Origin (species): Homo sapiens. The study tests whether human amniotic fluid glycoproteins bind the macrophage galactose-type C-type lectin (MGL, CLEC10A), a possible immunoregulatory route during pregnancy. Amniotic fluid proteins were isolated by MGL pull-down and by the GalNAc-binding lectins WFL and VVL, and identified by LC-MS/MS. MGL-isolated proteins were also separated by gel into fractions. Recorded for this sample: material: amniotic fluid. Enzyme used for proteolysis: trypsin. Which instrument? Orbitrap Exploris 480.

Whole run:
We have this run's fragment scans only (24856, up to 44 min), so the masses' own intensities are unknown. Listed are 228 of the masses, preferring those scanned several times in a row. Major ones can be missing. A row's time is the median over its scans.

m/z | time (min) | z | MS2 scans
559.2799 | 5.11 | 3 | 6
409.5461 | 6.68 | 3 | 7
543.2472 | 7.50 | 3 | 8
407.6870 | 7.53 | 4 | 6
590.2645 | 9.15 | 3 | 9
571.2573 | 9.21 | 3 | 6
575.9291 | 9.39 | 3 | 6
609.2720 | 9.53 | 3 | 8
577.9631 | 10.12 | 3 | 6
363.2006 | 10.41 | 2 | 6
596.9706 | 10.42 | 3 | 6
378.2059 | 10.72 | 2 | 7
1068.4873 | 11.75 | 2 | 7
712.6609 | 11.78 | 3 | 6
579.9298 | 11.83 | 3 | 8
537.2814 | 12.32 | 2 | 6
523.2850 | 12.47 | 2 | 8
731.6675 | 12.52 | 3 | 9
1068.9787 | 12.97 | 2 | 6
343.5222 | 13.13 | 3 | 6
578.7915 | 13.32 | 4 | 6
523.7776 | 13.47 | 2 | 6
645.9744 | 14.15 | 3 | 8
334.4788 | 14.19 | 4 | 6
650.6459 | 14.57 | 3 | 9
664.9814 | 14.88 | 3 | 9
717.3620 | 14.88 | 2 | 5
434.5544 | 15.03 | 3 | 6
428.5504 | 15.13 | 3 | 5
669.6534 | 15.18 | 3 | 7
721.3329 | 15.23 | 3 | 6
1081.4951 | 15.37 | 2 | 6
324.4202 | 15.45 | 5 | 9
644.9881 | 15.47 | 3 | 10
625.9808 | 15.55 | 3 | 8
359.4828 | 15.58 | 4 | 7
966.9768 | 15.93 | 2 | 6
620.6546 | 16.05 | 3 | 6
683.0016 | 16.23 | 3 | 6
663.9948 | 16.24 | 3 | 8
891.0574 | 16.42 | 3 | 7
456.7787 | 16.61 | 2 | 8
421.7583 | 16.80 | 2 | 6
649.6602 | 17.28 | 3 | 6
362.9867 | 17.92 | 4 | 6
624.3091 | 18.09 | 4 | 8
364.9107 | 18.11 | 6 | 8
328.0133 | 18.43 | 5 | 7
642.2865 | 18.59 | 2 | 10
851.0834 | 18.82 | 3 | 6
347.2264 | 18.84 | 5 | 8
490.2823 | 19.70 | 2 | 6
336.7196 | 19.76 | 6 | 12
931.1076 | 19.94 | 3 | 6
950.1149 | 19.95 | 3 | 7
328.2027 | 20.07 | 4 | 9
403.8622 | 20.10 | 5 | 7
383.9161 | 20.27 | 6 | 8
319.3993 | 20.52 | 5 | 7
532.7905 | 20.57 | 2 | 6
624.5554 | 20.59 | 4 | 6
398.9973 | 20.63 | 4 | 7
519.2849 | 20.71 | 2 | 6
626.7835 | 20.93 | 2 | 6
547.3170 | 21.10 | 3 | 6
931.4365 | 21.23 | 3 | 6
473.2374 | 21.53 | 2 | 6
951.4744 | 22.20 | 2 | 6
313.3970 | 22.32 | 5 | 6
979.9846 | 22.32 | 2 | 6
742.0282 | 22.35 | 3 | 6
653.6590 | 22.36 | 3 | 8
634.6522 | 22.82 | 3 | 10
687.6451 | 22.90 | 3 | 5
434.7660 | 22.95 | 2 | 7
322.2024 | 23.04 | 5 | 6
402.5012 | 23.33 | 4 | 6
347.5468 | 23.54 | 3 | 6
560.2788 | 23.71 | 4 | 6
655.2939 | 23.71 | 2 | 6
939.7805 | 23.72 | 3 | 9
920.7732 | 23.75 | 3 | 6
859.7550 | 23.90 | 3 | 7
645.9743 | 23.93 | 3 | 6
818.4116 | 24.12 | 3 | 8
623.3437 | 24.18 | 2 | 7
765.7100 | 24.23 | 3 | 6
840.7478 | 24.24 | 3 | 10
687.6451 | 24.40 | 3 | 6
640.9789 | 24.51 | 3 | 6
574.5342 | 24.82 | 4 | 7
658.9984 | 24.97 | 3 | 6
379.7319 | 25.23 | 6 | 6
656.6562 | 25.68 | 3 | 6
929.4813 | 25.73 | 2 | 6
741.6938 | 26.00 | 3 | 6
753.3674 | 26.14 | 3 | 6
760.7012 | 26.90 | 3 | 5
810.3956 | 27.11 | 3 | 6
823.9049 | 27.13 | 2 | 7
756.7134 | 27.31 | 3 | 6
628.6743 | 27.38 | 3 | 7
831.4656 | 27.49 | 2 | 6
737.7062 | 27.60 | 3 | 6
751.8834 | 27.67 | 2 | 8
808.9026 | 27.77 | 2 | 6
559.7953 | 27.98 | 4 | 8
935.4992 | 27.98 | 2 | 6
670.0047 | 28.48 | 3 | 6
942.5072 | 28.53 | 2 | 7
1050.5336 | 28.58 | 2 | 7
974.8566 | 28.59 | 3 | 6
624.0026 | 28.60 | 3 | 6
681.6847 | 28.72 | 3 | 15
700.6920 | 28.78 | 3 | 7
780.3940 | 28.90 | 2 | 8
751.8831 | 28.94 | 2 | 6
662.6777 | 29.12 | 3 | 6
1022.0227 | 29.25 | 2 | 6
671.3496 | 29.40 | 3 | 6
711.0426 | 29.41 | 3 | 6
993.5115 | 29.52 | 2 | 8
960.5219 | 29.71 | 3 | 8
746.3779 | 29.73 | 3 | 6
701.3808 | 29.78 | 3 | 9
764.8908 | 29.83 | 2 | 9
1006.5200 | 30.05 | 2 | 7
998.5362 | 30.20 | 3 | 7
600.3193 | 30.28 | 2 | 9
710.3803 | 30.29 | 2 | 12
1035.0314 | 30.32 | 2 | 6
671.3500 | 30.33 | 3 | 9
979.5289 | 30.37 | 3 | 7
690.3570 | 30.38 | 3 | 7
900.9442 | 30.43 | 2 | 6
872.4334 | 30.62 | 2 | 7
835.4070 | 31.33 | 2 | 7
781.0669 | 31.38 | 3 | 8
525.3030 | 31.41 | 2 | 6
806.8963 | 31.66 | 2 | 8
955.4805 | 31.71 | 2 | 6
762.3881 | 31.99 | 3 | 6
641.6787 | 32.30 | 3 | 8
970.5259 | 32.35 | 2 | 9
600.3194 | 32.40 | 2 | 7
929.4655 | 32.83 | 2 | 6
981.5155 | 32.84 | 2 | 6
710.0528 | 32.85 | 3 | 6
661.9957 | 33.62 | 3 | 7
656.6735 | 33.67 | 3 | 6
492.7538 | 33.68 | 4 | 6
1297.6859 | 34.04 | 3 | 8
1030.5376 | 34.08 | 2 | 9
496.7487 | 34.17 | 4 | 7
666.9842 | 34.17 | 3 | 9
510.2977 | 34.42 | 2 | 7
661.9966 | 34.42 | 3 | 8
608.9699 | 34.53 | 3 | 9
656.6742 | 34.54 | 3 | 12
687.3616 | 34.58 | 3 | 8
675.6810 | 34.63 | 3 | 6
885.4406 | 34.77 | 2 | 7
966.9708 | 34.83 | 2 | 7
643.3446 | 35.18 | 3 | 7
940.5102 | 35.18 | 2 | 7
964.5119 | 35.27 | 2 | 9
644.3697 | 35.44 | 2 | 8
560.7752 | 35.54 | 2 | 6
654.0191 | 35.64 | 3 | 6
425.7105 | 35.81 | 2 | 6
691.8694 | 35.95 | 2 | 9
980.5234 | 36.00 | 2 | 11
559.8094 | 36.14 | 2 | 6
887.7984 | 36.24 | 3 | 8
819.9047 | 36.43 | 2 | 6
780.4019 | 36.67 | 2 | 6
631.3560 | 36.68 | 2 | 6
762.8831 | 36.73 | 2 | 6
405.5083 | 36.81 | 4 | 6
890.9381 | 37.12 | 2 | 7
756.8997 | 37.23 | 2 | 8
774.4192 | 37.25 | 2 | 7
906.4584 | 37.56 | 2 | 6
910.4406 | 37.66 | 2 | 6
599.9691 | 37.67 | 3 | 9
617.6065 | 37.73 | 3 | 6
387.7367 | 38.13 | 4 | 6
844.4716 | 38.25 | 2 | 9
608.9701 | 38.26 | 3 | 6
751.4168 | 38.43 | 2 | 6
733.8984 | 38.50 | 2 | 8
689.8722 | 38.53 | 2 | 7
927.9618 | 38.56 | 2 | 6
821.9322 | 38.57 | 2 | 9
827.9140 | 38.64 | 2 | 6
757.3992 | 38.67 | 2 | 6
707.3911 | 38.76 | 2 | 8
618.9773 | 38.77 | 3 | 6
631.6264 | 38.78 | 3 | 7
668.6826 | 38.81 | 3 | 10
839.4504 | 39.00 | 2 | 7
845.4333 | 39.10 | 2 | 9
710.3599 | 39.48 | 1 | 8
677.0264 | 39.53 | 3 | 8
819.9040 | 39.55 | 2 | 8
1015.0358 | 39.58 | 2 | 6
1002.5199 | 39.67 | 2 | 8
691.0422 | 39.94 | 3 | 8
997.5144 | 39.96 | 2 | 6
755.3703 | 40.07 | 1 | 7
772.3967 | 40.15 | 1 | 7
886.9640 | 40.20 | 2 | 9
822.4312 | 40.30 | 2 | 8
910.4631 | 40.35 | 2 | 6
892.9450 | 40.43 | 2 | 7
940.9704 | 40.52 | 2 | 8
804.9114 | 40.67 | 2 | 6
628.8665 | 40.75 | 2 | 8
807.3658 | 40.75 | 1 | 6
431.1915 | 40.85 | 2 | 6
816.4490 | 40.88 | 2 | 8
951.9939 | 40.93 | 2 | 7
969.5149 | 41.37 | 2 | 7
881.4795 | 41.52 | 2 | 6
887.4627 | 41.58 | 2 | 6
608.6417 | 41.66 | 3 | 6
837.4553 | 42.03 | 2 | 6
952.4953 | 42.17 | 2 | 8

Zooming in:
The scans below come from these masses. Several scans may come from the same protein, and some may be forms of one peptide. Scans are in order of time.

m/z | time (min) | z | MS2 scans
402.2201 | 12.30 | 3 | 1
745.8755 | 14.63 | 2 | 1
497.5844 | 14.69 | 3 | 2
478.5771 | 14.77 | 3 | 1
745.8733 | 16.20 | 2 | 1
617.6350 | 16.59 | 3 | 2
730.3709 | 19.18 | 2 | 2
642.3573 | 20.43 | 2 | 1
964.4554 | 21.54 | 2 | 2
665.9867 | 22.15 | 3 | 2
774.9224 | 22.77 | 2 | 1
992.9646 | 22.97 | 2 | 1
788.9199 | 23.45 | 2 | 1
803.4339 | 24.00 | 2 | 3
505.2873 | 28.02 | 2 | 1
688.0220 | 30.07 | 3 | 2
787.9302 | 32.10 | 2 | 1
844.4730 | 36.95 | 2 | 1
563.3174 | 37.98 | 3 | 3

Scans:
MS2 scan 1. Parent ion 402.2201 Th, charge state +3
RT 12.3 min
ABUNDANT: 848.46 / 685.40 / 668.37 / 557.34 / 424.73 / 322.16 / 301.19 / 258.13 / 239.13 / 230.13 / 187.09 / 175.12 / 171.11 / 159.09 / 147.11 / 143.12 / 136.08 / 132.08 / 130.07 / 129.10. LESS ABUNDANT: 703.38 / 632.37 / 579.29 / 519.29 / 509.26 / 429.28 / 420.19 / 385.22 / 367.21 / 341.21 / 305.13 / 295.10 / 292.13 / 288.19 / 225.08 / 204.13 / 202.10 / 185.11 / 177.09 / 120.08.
Peaks accounted for:
204.13  y2+
301.19  y3+
429.28  y4+
557.34  y5+
685.40  y6+
848.46  y7+
424.73  y7++
171.11  b2+
668.37  y6-NH3+
509.26  y8-NH3++
143.12  a2+
292.13  int. YQ
420.19  int. YQQ
136.08  imm Y
159.09  imm W
Top hit: LGWYQQKPGK 99%

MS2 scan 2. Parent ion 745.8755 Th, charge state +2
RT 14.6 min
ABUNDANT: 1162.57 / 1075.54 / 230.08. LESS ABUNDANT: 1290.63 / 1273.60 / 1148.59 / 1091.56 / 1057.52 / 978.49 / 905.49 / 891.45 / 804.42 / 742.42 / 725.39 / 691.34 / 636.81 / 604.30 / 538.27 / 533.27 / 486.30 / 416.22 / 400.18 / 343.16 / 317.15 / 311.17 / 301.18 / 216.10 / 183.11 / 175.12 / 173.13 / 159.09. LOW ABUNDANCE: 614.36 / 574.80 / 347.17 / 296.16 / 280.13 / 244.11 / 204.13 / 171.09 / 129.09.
Peaks accounted for:
204.13  y2+
486.30  y4+
614.36  y5+
742.42  y6+
905.49  y7+
1091.56  y8+
1148.59  y9+
574.80  y9++
343.16  b3+
400.18  b4+
725.39  y6-NH3+
159.09  imm W
Top hit: NDLGWYQQK(+57.02)PGK 60% or NDLGWYQQKPGK(+57.02) 10% or anything else 30%
Positional isomers that this scan does not fully resolve.

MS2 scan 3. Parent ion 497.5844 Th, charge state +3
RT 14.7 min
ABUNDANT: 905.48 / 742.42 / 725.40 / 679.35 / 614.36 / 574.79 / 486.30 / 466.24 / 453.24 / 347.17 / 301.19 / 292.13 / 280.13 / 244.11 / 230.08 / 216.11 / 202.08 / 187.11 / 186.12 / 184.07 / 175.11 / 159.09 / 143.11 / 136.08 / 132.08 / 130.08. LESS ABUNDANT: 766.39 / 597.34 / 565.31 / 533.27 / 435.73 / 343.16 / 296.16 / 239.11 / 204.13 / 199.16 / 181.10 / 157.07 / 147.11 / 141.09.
Peaks accounted for:
204.13  y2+
301.19  y3+
486.30  y4+
614.36  y5+
742.42  y6+
905.48  y7+
453.24  y7++
574.79  y9++
230.08  b2+
343.16  b3+
186.12  y2-H2O+
187.11  y2-NH3+
597.34  y5-NH3+
725.40  y6-NH3+
202.08  a2+
216.11  int. GW-CO
244.11  int. GW
292.13  int. YQ
136.08  imm Y
159.09  imm W
Top hit: NDLGWYQQK(+57.02)PGK 55% or NDLGWYQQKPGK(+57.02) 35%
Positional isomers that this scan does not fully resolve.

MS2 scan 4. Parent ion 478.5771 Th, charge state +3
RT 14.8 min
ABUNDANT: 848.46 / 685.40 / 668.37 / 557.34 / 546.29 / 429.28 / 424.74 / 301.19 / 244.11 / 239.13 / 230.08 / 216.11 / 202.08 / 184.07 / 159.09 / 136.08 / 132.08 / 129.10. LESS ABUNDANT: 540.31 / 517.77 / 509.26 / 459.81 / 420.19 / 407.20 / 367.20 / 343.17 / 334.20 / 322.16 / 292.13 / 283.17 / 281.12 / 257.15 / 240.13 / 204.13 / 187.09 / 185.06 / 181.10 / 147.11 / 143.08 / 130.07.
Compared with scan 1, the neutral mass is about 229.07 Da heavier. Recurring here: that scan's y2+, y3+, y4+, y5+, y6+, y7+ and y7++.
Peaks accounted for:
204.13  y2+
301.19  y3+
429.28  y4+
557.34  y5+
685.40  y6+
848.46  y7+
424.74  y7++
517.77  y8++
546.29  y9++
230.08  b2+
540.31  y5-NH3+
668.37  y6-NH3+
509.26  y8-NH3++
202.08  a2+
216.11  int. GW-CO
244.11  int. GW
292.13  int. YQ
420.19  int. YQQ
136.08  imm Y
159.09  imm W
Top hit: NDLGWYQQKPGK 99%

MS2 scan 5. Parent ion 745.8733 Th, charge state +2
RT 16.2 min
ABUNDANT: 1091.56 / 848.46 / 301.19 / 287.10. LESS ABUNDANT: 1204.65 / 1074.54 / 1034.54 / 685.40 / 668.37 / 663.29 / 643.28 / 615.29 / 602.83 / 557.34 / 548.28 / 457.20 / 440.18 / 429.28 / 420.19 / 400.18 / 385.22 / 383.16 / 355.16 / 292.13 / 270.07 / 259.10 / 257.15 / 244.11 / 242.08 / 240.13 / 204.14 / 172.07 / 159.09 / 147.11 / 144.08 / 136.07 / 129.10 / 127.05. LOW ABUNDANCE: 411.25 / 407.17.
Compared with scan 4, the neutral mass is about 57.02 Da heavier. Recurring here: that scan's y2+, y3+, y4+, y5+, y6+ and y7+. Shifted by that mass: that scan's b2+ to 287.10.
Peaks accounted for:
147.11  y1+
204.14  y2+
301.19  y3+
429.28  y4+
557.34  y5+
685.40  y6+
848.46  y7+
1034.54  y8+
1091.56  y9+
1204.65  y10+
602.83  y10++
172.07  b1+
287.10  b2+
400.18  b3+
457.20  b4+
643.28  b5+
129.10  y1-H2O+
668.37  y6-NH3+
1074.54  y9-NH3+
270.07  b2-NH3+
383.16  b3-NH3+
440.18  b4-NH3+
144.08  a1+
259.10  a2+
292.13  int. YQ
385.22  int. QQK
407.17  int. GWY
420.19  int. YQQ
548.28  int. YQQK
159.09  imm W
Top hit: (+57.02)-NDLGWYQQKPGK 80% or ND(+57.02)LGWYQQKPGK 5% or anything else 15%
Positional isomers that this scan does not fully resolve.

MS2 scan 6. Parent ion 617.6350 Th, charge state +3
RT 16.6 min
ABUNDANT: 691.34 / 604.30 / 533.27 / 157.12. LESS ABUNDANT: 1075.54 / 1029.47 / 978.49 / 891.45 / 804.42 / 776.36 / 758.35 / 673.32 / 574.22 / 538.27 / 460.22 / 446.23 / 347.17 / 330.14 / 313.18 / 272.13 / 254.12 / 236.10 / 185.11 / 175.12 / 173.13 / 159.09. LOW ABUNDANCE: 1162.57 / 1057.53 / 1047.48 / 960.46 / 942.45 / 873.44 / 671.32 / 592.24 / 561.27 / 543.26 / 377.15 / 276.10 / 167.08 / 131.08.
Peaks accounted for:
175.12  y1+
347.17  y3+
533.27  y5+
604.30  y6+
691.34  y7+
804.42  y8+
891.45  y9+
978.49  y10+
1075.54  y11+
538.27  y11++
1162.57  y12+
460.22  b4+
561.27  b5+
776.36  b7+
1047.48  b10+
330.14  y3-NH3+
673.32  y7-H2O+
873.44  y9-H2O+
1057.53  y11-H2O+
543.26  b5-H2O+
671.32  b6-H2O+
758.35  b7-H2O+
1029.47  b10-H2O+
276.10  int. QM(+15.99)
377.15  int. QM(+15.99)T
Top hit: AIQM(+15.99)TQSPSSLSASVGDR 99%

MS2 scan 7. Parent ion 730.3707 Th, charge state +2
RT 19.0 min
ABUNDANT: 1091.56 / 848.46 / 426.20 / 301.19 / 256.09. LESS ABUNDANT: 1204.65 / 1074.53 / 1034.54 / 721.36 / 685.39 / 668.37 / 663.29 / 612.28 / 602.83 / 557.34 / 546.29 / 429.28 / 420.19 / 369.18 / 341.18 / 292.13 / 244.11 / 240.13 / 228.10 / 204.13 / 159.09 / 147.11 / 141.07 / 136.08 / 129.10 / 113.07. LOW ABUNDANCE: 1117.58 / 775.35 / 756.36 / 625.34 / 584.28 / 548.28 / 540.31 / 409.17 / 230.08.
Relative to scan 4, the neutral mass is about 26.02 Da heavier. Recurring here: scan 4's y2+, y3+, y4+, y5+, y7+ and y9++. Moved by the same mass: that scan's b2+ to 256.09.
Peaks accounted for:
147.11  y1+
204.13  y2+
301.19  y3+
429.28  y4+
557.34  y5+
848.46  y7+
1034.54  y8+
1091.56  y9+
546.29  y9++
1204.65  y10+
602.83  y10++
256.09  b2+
369.18  b3+
426.20  b4+
612.28  b5+
775.35  b6+
540.31  y5-NH3+
668.37  y6-NH3+
1074.53  y9-NH3+
409.17  b4-NH3+
113.07  a1+
228.10  a2+
341.18  a3+
584.28  a5+
721.36  parent-H2O++
244.11  int. GW
292.13  int. YQ
420.19  int. YQQ
548.28  int. YQQK
136.08  imm Y
159.09  imm W
Top hit: (+26.02)-NDLGWYQQKPGK 85% or anything else 15%

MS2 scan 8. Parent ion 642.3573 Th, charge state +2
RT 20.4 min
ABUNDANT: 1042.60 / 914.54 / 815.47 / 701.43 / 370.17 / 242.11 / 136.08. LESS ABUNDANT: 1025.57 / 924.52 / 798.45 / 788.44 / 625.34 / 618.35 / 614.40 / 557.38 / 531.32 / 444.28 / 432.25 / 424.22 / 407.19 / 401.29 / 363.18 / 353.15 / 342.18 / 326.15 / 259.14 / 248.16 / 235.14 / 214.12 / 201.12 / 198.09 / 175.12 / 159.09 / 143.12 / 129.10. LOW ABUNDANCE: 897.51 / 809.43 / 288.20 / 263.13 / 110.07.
Peaks accounted for:
175.12  y1+
288.20  y2+
401.29  y3+
557.38  y5+
614.40  y6+
701.43  y7+
815.47  y8+
914.54  y9+
1042.60  y10+
242.11  b2+
370.17  b3+
798.45  y8-NH3+
897.51  y9-NH3+
1025.57  y10-NH3+
353.15  b3-NH3+
214.12  a2+
342.18  a3+
Top hit: (+26.02)-TNQVNSGGVLLR 70% or anything else 30%

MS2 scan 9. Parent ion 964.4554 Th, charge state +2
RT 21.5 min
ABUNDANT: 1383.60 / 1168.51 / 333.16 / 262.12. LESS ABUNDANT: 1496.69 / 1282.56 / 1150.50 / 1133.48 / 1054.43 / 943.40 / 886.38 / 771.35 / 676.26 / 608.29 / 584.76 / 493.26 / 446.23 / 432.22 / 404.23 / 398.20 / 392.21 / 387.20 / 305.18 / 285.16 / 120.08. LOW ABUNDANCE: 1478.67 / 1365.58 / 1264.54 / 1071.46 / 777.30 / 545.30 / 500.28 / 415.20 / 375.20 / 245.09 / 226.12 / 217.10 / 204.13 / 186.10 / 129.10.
Peaks accounted for:
204.13  y2+
305.18  y3+
392.21  y4+
493.26  y5+
608.29  y6+
771.35  y7+
886.38  y8+
943.40  y9+
1071.46  y10+
1168.51  y11+
584.76  y11++
1282.56  y12+
1383.60  y13+
1496.69  y14+
262.12  b2+
333.16  b3+
432.22  b4+
545.30  b5+
129.10  y1-H2O+
1054.43  y10-NH3+
1150.50  y11-H2O+
1264.54  y12-H2O+
1365.58  y13-H2O+
1478.67  y14-H2O+
245.09  b2-NH3+
415.20  b4-NH3+
404.23  a4+
226.12  int. PQ
285.16  int. NAV
676.26  int. PQGDYD
120.08  imm F
Top hit: FNAVLTNPQGDYDTSTGK 99%

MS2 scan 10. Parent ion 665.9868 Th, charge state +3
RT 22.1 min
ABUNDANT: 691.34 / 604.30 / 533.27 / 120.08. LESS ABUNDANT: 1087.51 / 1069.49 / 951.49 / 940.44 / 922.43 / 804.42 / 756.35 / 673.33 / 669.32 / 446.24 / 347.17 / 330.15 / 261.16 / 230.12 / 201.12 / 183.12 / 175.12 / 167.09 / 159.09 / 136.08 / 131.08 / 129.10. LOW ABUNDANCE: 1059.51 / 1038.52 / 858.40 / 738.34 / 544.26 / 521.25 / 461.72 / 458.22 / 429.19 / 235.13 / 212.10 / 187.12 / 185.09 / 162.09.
Peaks accounted for:
175.12  y1+
347.17  y3+
446.24  y4+
533.27  y5+
604.30  y6+
691.34  y7+
804.42  y8+
673.33  y7-H2O+
201.12  int. SL
Top hit: C(+57.02)AIQMTQSPSSLSASVGDR via the M+1 peak 90%

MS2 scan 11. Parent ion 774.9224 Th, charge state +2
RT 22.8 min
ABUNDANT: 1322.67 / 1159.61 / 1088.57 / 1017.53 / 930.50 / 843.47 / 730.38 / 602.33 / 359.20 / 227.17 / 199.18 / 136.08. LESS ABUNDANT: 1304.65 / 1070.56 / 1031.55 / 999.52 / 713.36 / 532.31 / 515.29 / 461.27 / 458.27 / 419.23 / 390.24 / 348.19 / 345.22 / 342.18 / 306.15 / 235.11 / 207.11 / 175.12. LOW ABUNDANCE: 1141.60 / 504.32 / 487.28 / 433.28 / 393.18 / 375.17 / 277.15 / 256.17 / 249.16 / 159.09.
Peaks accounted for:
175.12  y1+
359.20  y3+
458.27  y4+
515.29  y5+
602.33  y6+
730.38  y7+
843.47  y8+
930.50  y9+
1017.53  y10+
1088.57  y11+
1159.61  y12+
1322.67  y13+
227.17  b2+
390.24  b3+
461.27  b4+
532.31  b5+
342.18  y3-NH3+
713.36  y7-NH3+
999.52  y10-H2O+
1070.56  y11-H2O+
1141.60  y12-H2O+
1304.65  y13-H2O+
199.18  a2+
504.32  a5+
249.16  int. IY-CO
277.15  int. IY
306.15  int. YAA
393.18  int. YAAS
419.23  int. IYAA
136.08  imm Y
Top hit: LIYAASSLQSGVPSR 99%

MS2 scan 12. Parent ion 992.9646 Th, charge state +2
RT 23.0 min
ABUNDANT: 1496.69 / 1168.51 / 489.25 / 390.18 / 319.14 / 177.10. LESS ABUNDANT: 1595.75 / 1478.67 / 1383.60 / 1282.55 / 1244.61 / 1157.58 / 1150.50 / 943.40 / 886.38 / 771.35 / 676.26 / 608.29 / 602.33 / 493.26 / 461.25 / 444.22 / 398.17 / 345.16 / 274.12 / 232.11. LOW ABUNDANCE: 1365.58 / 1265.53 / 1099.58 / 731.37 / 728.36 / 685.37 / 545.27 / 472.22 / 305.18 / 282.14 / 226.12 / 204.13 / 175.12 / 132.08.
Against scan 9, this peptide measures about 57.02 Da heavier. Recurring here: scan 9's y6+, y7+, y8+, y9+, y11+, y12+, y13+ and y14+. Moved by the same mass: that scan's b2+ to 319.14, b3+ to 390.18, b4+ to 489.25, b5+ to 602.33.
Peaks accounted for:
204.13  y2+
305.18  y3+
493.26  y5+
608.29  y6+
771.35  y7+
886.38  y8+
943.40  y9+
1168.51  y11+
1282.55  y12+
1383.60  y13+
1496.69  y14+
1595.75  y15+
319.14  b2+
390.18  b3+
489.25  b4+
602.33  b5+
1150.50  y11-H2O+
1265.53  y12-NH3+
1365.58  y13-H2O+
1478.67  y14-H2O+
472.22  b4-NH3+
685.37  b6-H2O+
177.10  a1+
461.25  a4+
226.12  int. PQ
676.26  int. PQGDYD
Top hit: (+57.02)-FNAVLTNPQGDYDTSTGK 70% or anything else 30%

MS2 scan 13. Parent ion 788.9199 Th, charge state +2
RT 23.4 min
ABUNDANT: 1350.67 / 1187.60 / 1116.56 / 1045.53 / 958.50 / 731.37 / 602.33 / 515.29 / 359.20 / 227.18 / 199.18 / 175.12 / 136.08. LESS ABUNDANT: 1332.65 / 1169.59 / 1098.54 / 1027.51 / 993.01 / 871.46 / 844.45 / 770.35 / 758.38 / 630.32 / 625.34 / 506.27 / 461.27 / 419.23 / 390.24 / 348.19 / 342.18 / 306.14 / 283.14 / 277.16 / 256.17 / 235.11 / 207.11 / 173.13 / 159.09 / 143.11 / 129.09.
Against scan 11, the neutral mass is about 27.99 Da heavier. The peaks in common include scan 11's b2+, b3+, y1+, y3+ and y5+. Shifted by that mass: that scan's y6+ to 630.32, y7+ to 758.38, y8+ to 871.46, y9+ to 958.50, y10+ to 1045.53.
Peaks accounted for:
175.12  y1+
359.20  y3+
515.29  y5+
630.32  y6+
758.38  y7+
871.46  y8+
958.50  y9+
1045.53  y10+
1116.56  y11+
1187.60  y12+
1350.67  y13+
227.18  b2+
390.24  b3+
342.18  y3-NH3+
1027.51  y10-H2O+
1098.54  y11-H2O+
1169.59  y12-H2O+
1332.65  y13-H2O+
199.18  a2+
277.16  int. IY
306.14  int. YAA
419.23  int. IYAA
136.08  imm Y
Top hit: LIYAASSLQS(+27.99)GVPSR 80% or anything else 20%

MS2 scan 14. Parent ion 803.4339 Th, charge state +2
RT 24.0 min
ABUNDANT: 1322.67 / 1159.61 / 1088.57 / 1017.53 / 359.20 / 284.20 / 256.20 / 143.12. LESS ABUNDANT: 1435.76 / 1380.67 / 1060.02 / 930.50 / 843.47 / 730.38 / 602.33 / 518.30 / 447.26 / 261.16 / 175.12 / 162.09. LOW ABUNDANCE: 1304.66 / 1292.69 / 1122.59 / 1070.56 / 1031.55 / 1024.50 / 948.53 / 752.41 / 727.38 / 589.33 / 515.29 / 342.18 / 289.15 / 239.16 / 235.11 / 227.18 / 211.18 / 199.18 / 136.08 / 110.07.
Compared with scan 11, the neutral mass is about 57.02 Da heavier. The peaks in common include scan 11's y6+, y7+, y8+, y9+, y10+, y11+, y12+ and y13+. Moved by the same mass: that scan's b2+ to 284.20, b3+ to 447.26, b4+ to 518.30, b5+ to 589.33.
Peaks accounted for:
175.12  y1+
359.20  y3+
515.29  y5+
602.33  y6+
730.38  y7+
843.47  y8+
930.50  y9+
1017.53  y10+
1088.57  y11+
1159.61  y12+
1322.67  y13+
1435.76  y14+
284.20  b2+
447.26  b3+
518.30  b4+
589.33  b5+
342.18  y3-NH3+
1070.56  y11-H2O+
1304.66  y13-H2O+
143.12  a1+
256.20  a2+
235.11  int. YA
136.08  imm Y
Top hit: (+57.02)-LIYAASSLQSGVPSR 80% or anything else 20%

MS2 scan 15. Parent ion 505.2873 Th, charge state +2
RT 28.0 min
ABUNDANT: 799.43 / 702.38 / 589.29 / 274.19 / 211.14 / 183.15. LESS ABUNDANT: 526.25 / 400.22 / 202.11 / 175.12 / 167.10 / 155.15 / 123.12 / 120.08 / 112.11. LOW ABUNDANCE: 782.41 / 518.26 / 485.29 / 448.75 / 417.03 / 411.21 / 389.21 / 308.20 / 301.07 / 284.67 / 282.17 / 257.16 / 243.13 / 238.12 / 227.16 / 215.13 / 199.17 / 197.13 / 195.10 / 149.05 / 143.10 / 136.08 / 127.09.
Peaks accounted for: no assignments
Top hit: unidentified

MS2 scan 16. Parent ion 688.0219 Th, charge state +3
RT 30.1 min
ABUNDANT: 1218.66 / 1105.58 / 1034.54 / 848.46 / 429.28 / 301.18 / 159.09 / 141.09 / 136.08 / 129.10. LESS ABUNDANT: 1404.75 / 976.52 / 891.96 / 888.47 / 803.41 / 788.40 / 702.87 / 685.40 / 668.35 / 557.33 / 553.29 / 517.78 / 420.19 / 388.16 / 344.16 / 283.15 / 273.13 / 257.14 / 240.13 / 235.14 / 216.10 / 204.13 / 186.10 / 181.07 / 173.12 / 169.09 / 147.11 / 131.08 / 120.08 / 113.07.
Peaks accounted for: no assignments
Top hit: unidentified

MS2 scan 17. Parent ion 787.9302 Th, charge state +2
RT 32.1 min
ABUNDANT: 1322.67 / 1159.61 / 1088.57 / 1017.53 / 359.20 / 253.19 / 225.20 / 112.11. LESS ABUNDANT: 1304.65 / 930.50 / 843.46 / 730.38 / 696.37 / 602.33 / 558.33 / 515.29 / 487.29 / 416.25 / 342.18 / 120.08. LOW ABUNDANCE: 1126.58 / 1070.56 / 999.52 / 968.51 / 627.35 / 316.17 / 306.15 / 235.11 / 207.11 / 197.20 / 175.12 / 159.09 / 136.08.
Compared with scan 11, this peptide measures about 26.02 Da heavier. Recurring here: that scan's y6+, y7+, y8+, y9+, y10+, y11+, y12+ and y13+. Moved by the same mass: scan 11's b2+ to 253.19, b3+ to 416.25, b4+ to 487.29, b5+ to 558.33.
Peaks accounted for:
175.12  y1+
359.20  y3+
515.29  y5+
602.33  y6+
730.38  y7+
843.46  y8+
930.50  y9+
1017.53  y10+
1088.57  y11+
1159.61  y12+
1322.67  y13+
253.19  b2+
416.25  b3+
487.29  b4+
558.33  b5+
342.18  y3-NH3+
999.52  y10-H2O+
1070.56  y11-H2O+
1304.65  y13-H2O+
627.35  b6-H2O+
112.11  a1+
225.20  a2+
207.11  int. YA-CO
235.11  int. YA
306.15  int. YAA
136.08  imm Y
Top hit: (+26.02)-LIYAASSLQSGVPSR 75% or anything else 25%

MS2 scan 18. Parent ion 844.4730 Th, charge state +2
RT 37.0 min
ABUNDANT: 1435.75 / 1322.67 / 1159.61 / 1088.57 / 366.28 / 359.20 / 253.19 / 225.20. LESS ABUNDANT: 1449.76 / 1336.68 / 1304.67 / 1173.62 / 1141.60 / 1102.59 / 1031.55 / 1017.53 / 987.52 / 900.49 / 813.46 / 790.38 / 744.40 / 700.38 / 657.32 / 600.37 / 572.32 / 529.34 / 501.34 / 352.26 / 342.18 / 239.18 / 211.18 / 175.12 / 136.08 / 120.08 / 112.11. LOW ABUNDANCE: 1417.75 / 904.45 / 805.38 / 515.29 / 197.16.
Against scan 11, the neutral mass is about 139.10 Da heavier. Shared peaks include scan 11's y1+, y3+, y5+, y10+, y11+, y12+ and y13+. Moved by the same mass: scan 11's b2+ to 366.28 (b3+ here), b3+ to 529.34 (b4+ here), b4+ to 600.37 (b5+ here).
Peaks accounted for:
175.12  y1+
359.20  y3+
515.29  y5+
1017.53  y10+
1088.57  y11+
1159.61  y12+
1322.67  y13+
1435.75  y14+
253.19  b2+
366.28  b3+
529.34  b4+
600.37  b5+
342.18  y3-NH3+
1141.60  y12-H2O+
1304.67  y13-H2O+
1417.75  y14-H2O+
112.11  a1+
225.20  a2+
501.34  a4+
136.08  imm Y
Top hit: (+26.02)-LLIYAASSLQSGVPSR 85% or anything else 15%

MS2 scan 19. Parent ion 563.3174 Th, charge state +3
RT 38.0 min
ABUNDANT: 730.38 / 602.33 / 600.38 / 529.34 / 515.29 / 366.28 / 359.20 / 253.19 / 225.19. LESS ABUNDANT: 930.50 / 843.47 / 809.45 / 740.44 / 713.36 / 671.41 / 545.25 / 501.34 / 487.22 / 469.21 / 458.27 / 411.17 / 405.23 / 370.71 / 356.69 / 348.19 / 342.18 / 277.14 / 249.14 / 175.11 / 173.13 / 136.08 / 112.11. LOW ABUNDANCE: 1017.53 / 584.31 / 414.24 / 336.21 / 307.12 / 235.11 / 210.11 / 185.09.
Same neutral mass as scan 18, at another charge. Shared peaks include scan 18's b2+, b3+, b4+, b5+, y3+, y5+ and y10+.
Peaks accounted for:
359.20  y3+
458.27  y4+
515.29  y5+
602.33  y6+
730.38  y7+
843.47  y8+
930.50  y9+
1017.53  y10+
253.19  b2+
366.28  b3+
529.34  b4+
600.38  b5+
671.41  b6+
342.18  y3-NH3+
584.31  y6-H2O+
713.36  y7-NH3+
356.69  y7-H2O++
740.44  b7-H2O+
112.11  a1+
225.19  a2+
501.34  a4+
235.11  int. YA
348.19  int. IYA
136.08  imm Y
Top hit: (+26.02)-LLIYAASSLQSGVPSR 90%

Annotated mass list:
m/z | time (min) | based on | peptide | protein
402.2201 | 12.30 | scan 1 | LGWYQQKPGK | IGKV1-6 (or a close relative)
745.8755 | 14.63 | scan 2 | NDLGWYQQK(+57.02)PGK (uncertain) | IGKV1-6 (or a close relative), if the peptide is right
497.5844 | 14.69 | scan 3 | NDLGWYQQK(+57.02)PGK (site uncertain) | IGKV1-6 (or a close relative)
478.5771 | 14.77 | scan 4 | NDLGWYQQKPGK | IGKV1-6 (or a close relative)
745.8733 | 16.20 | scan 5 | (+57.02)-NDLGWYQQKPGK (site uncertain) | IGKV1-6 (or a close relative)
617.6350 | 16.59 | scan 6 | AIQM(+15.99)TQSPSSLSASVGDR | IGKV1-6
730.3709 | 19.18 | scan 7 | (+26.02)-NDLGWYQQKPGK | IGKV1-6 (or a close relative)
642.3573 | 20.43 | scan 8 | (+26.02)-TNQVNSGGVLLR (uncertain) | C1QC, if the peptide is right
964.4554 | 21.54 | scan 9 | FNAVLTNPQGDYDTSTGK | C1QC
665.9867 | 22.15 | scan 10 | C(+57.02)AIQMTQSPSSLSASVGDR via the M+1 peak | IGKV1-6
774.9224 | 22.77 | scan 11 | LIYAASSLQSGVPSR | IGKV1-6 (or a close relative)
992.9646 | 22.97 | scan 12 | (+57.02)-FNAVLTNPQGDYDTSTGK (uncertain) | C1QC, if the peptide is right
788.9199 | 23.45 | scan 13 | LIYAASSLQS(+27.99)GVPSR (uncertain) | IGKV1-6 (or a close relative), if the peptide is right
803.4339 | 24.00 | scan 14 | (+57.02)-LIYAASSLQSGVPSR (uncertain) | IGKV1-6 (or a close relative), if the peptide is right
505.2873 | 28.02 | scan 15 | unlabelled | -
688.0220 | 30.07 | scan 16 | unlabelled | -
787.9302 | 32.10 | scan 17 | (+26.02)-LIYAASSLQSGVPSR (uncertain) | IGKV1-6 (or a close relative), if the peptide is right
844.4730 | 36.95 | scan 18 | (+26.02)-LLIYAASSLQSGVPSR | IGKV1-6 (or a close relative)
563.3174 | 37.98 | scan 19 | (+26.02)-LLIYAASSLQSGVPSR | IGKV1-6 (or a close relative)

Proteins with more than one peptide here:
- Scans 1, 3, 4, 5, 6, 7, 10, 11, 18 and 19: 6 peptides of Immunoglobulin kappa variable 1-6 (IGKV1-6, A0A0C4DH72). These scans cover residues 22-40, 53-64 and 68-83 of its 117 residues. 4 of the peptides could also come from a close relative. Scans 2, 13, 14 and 17 may belong here too.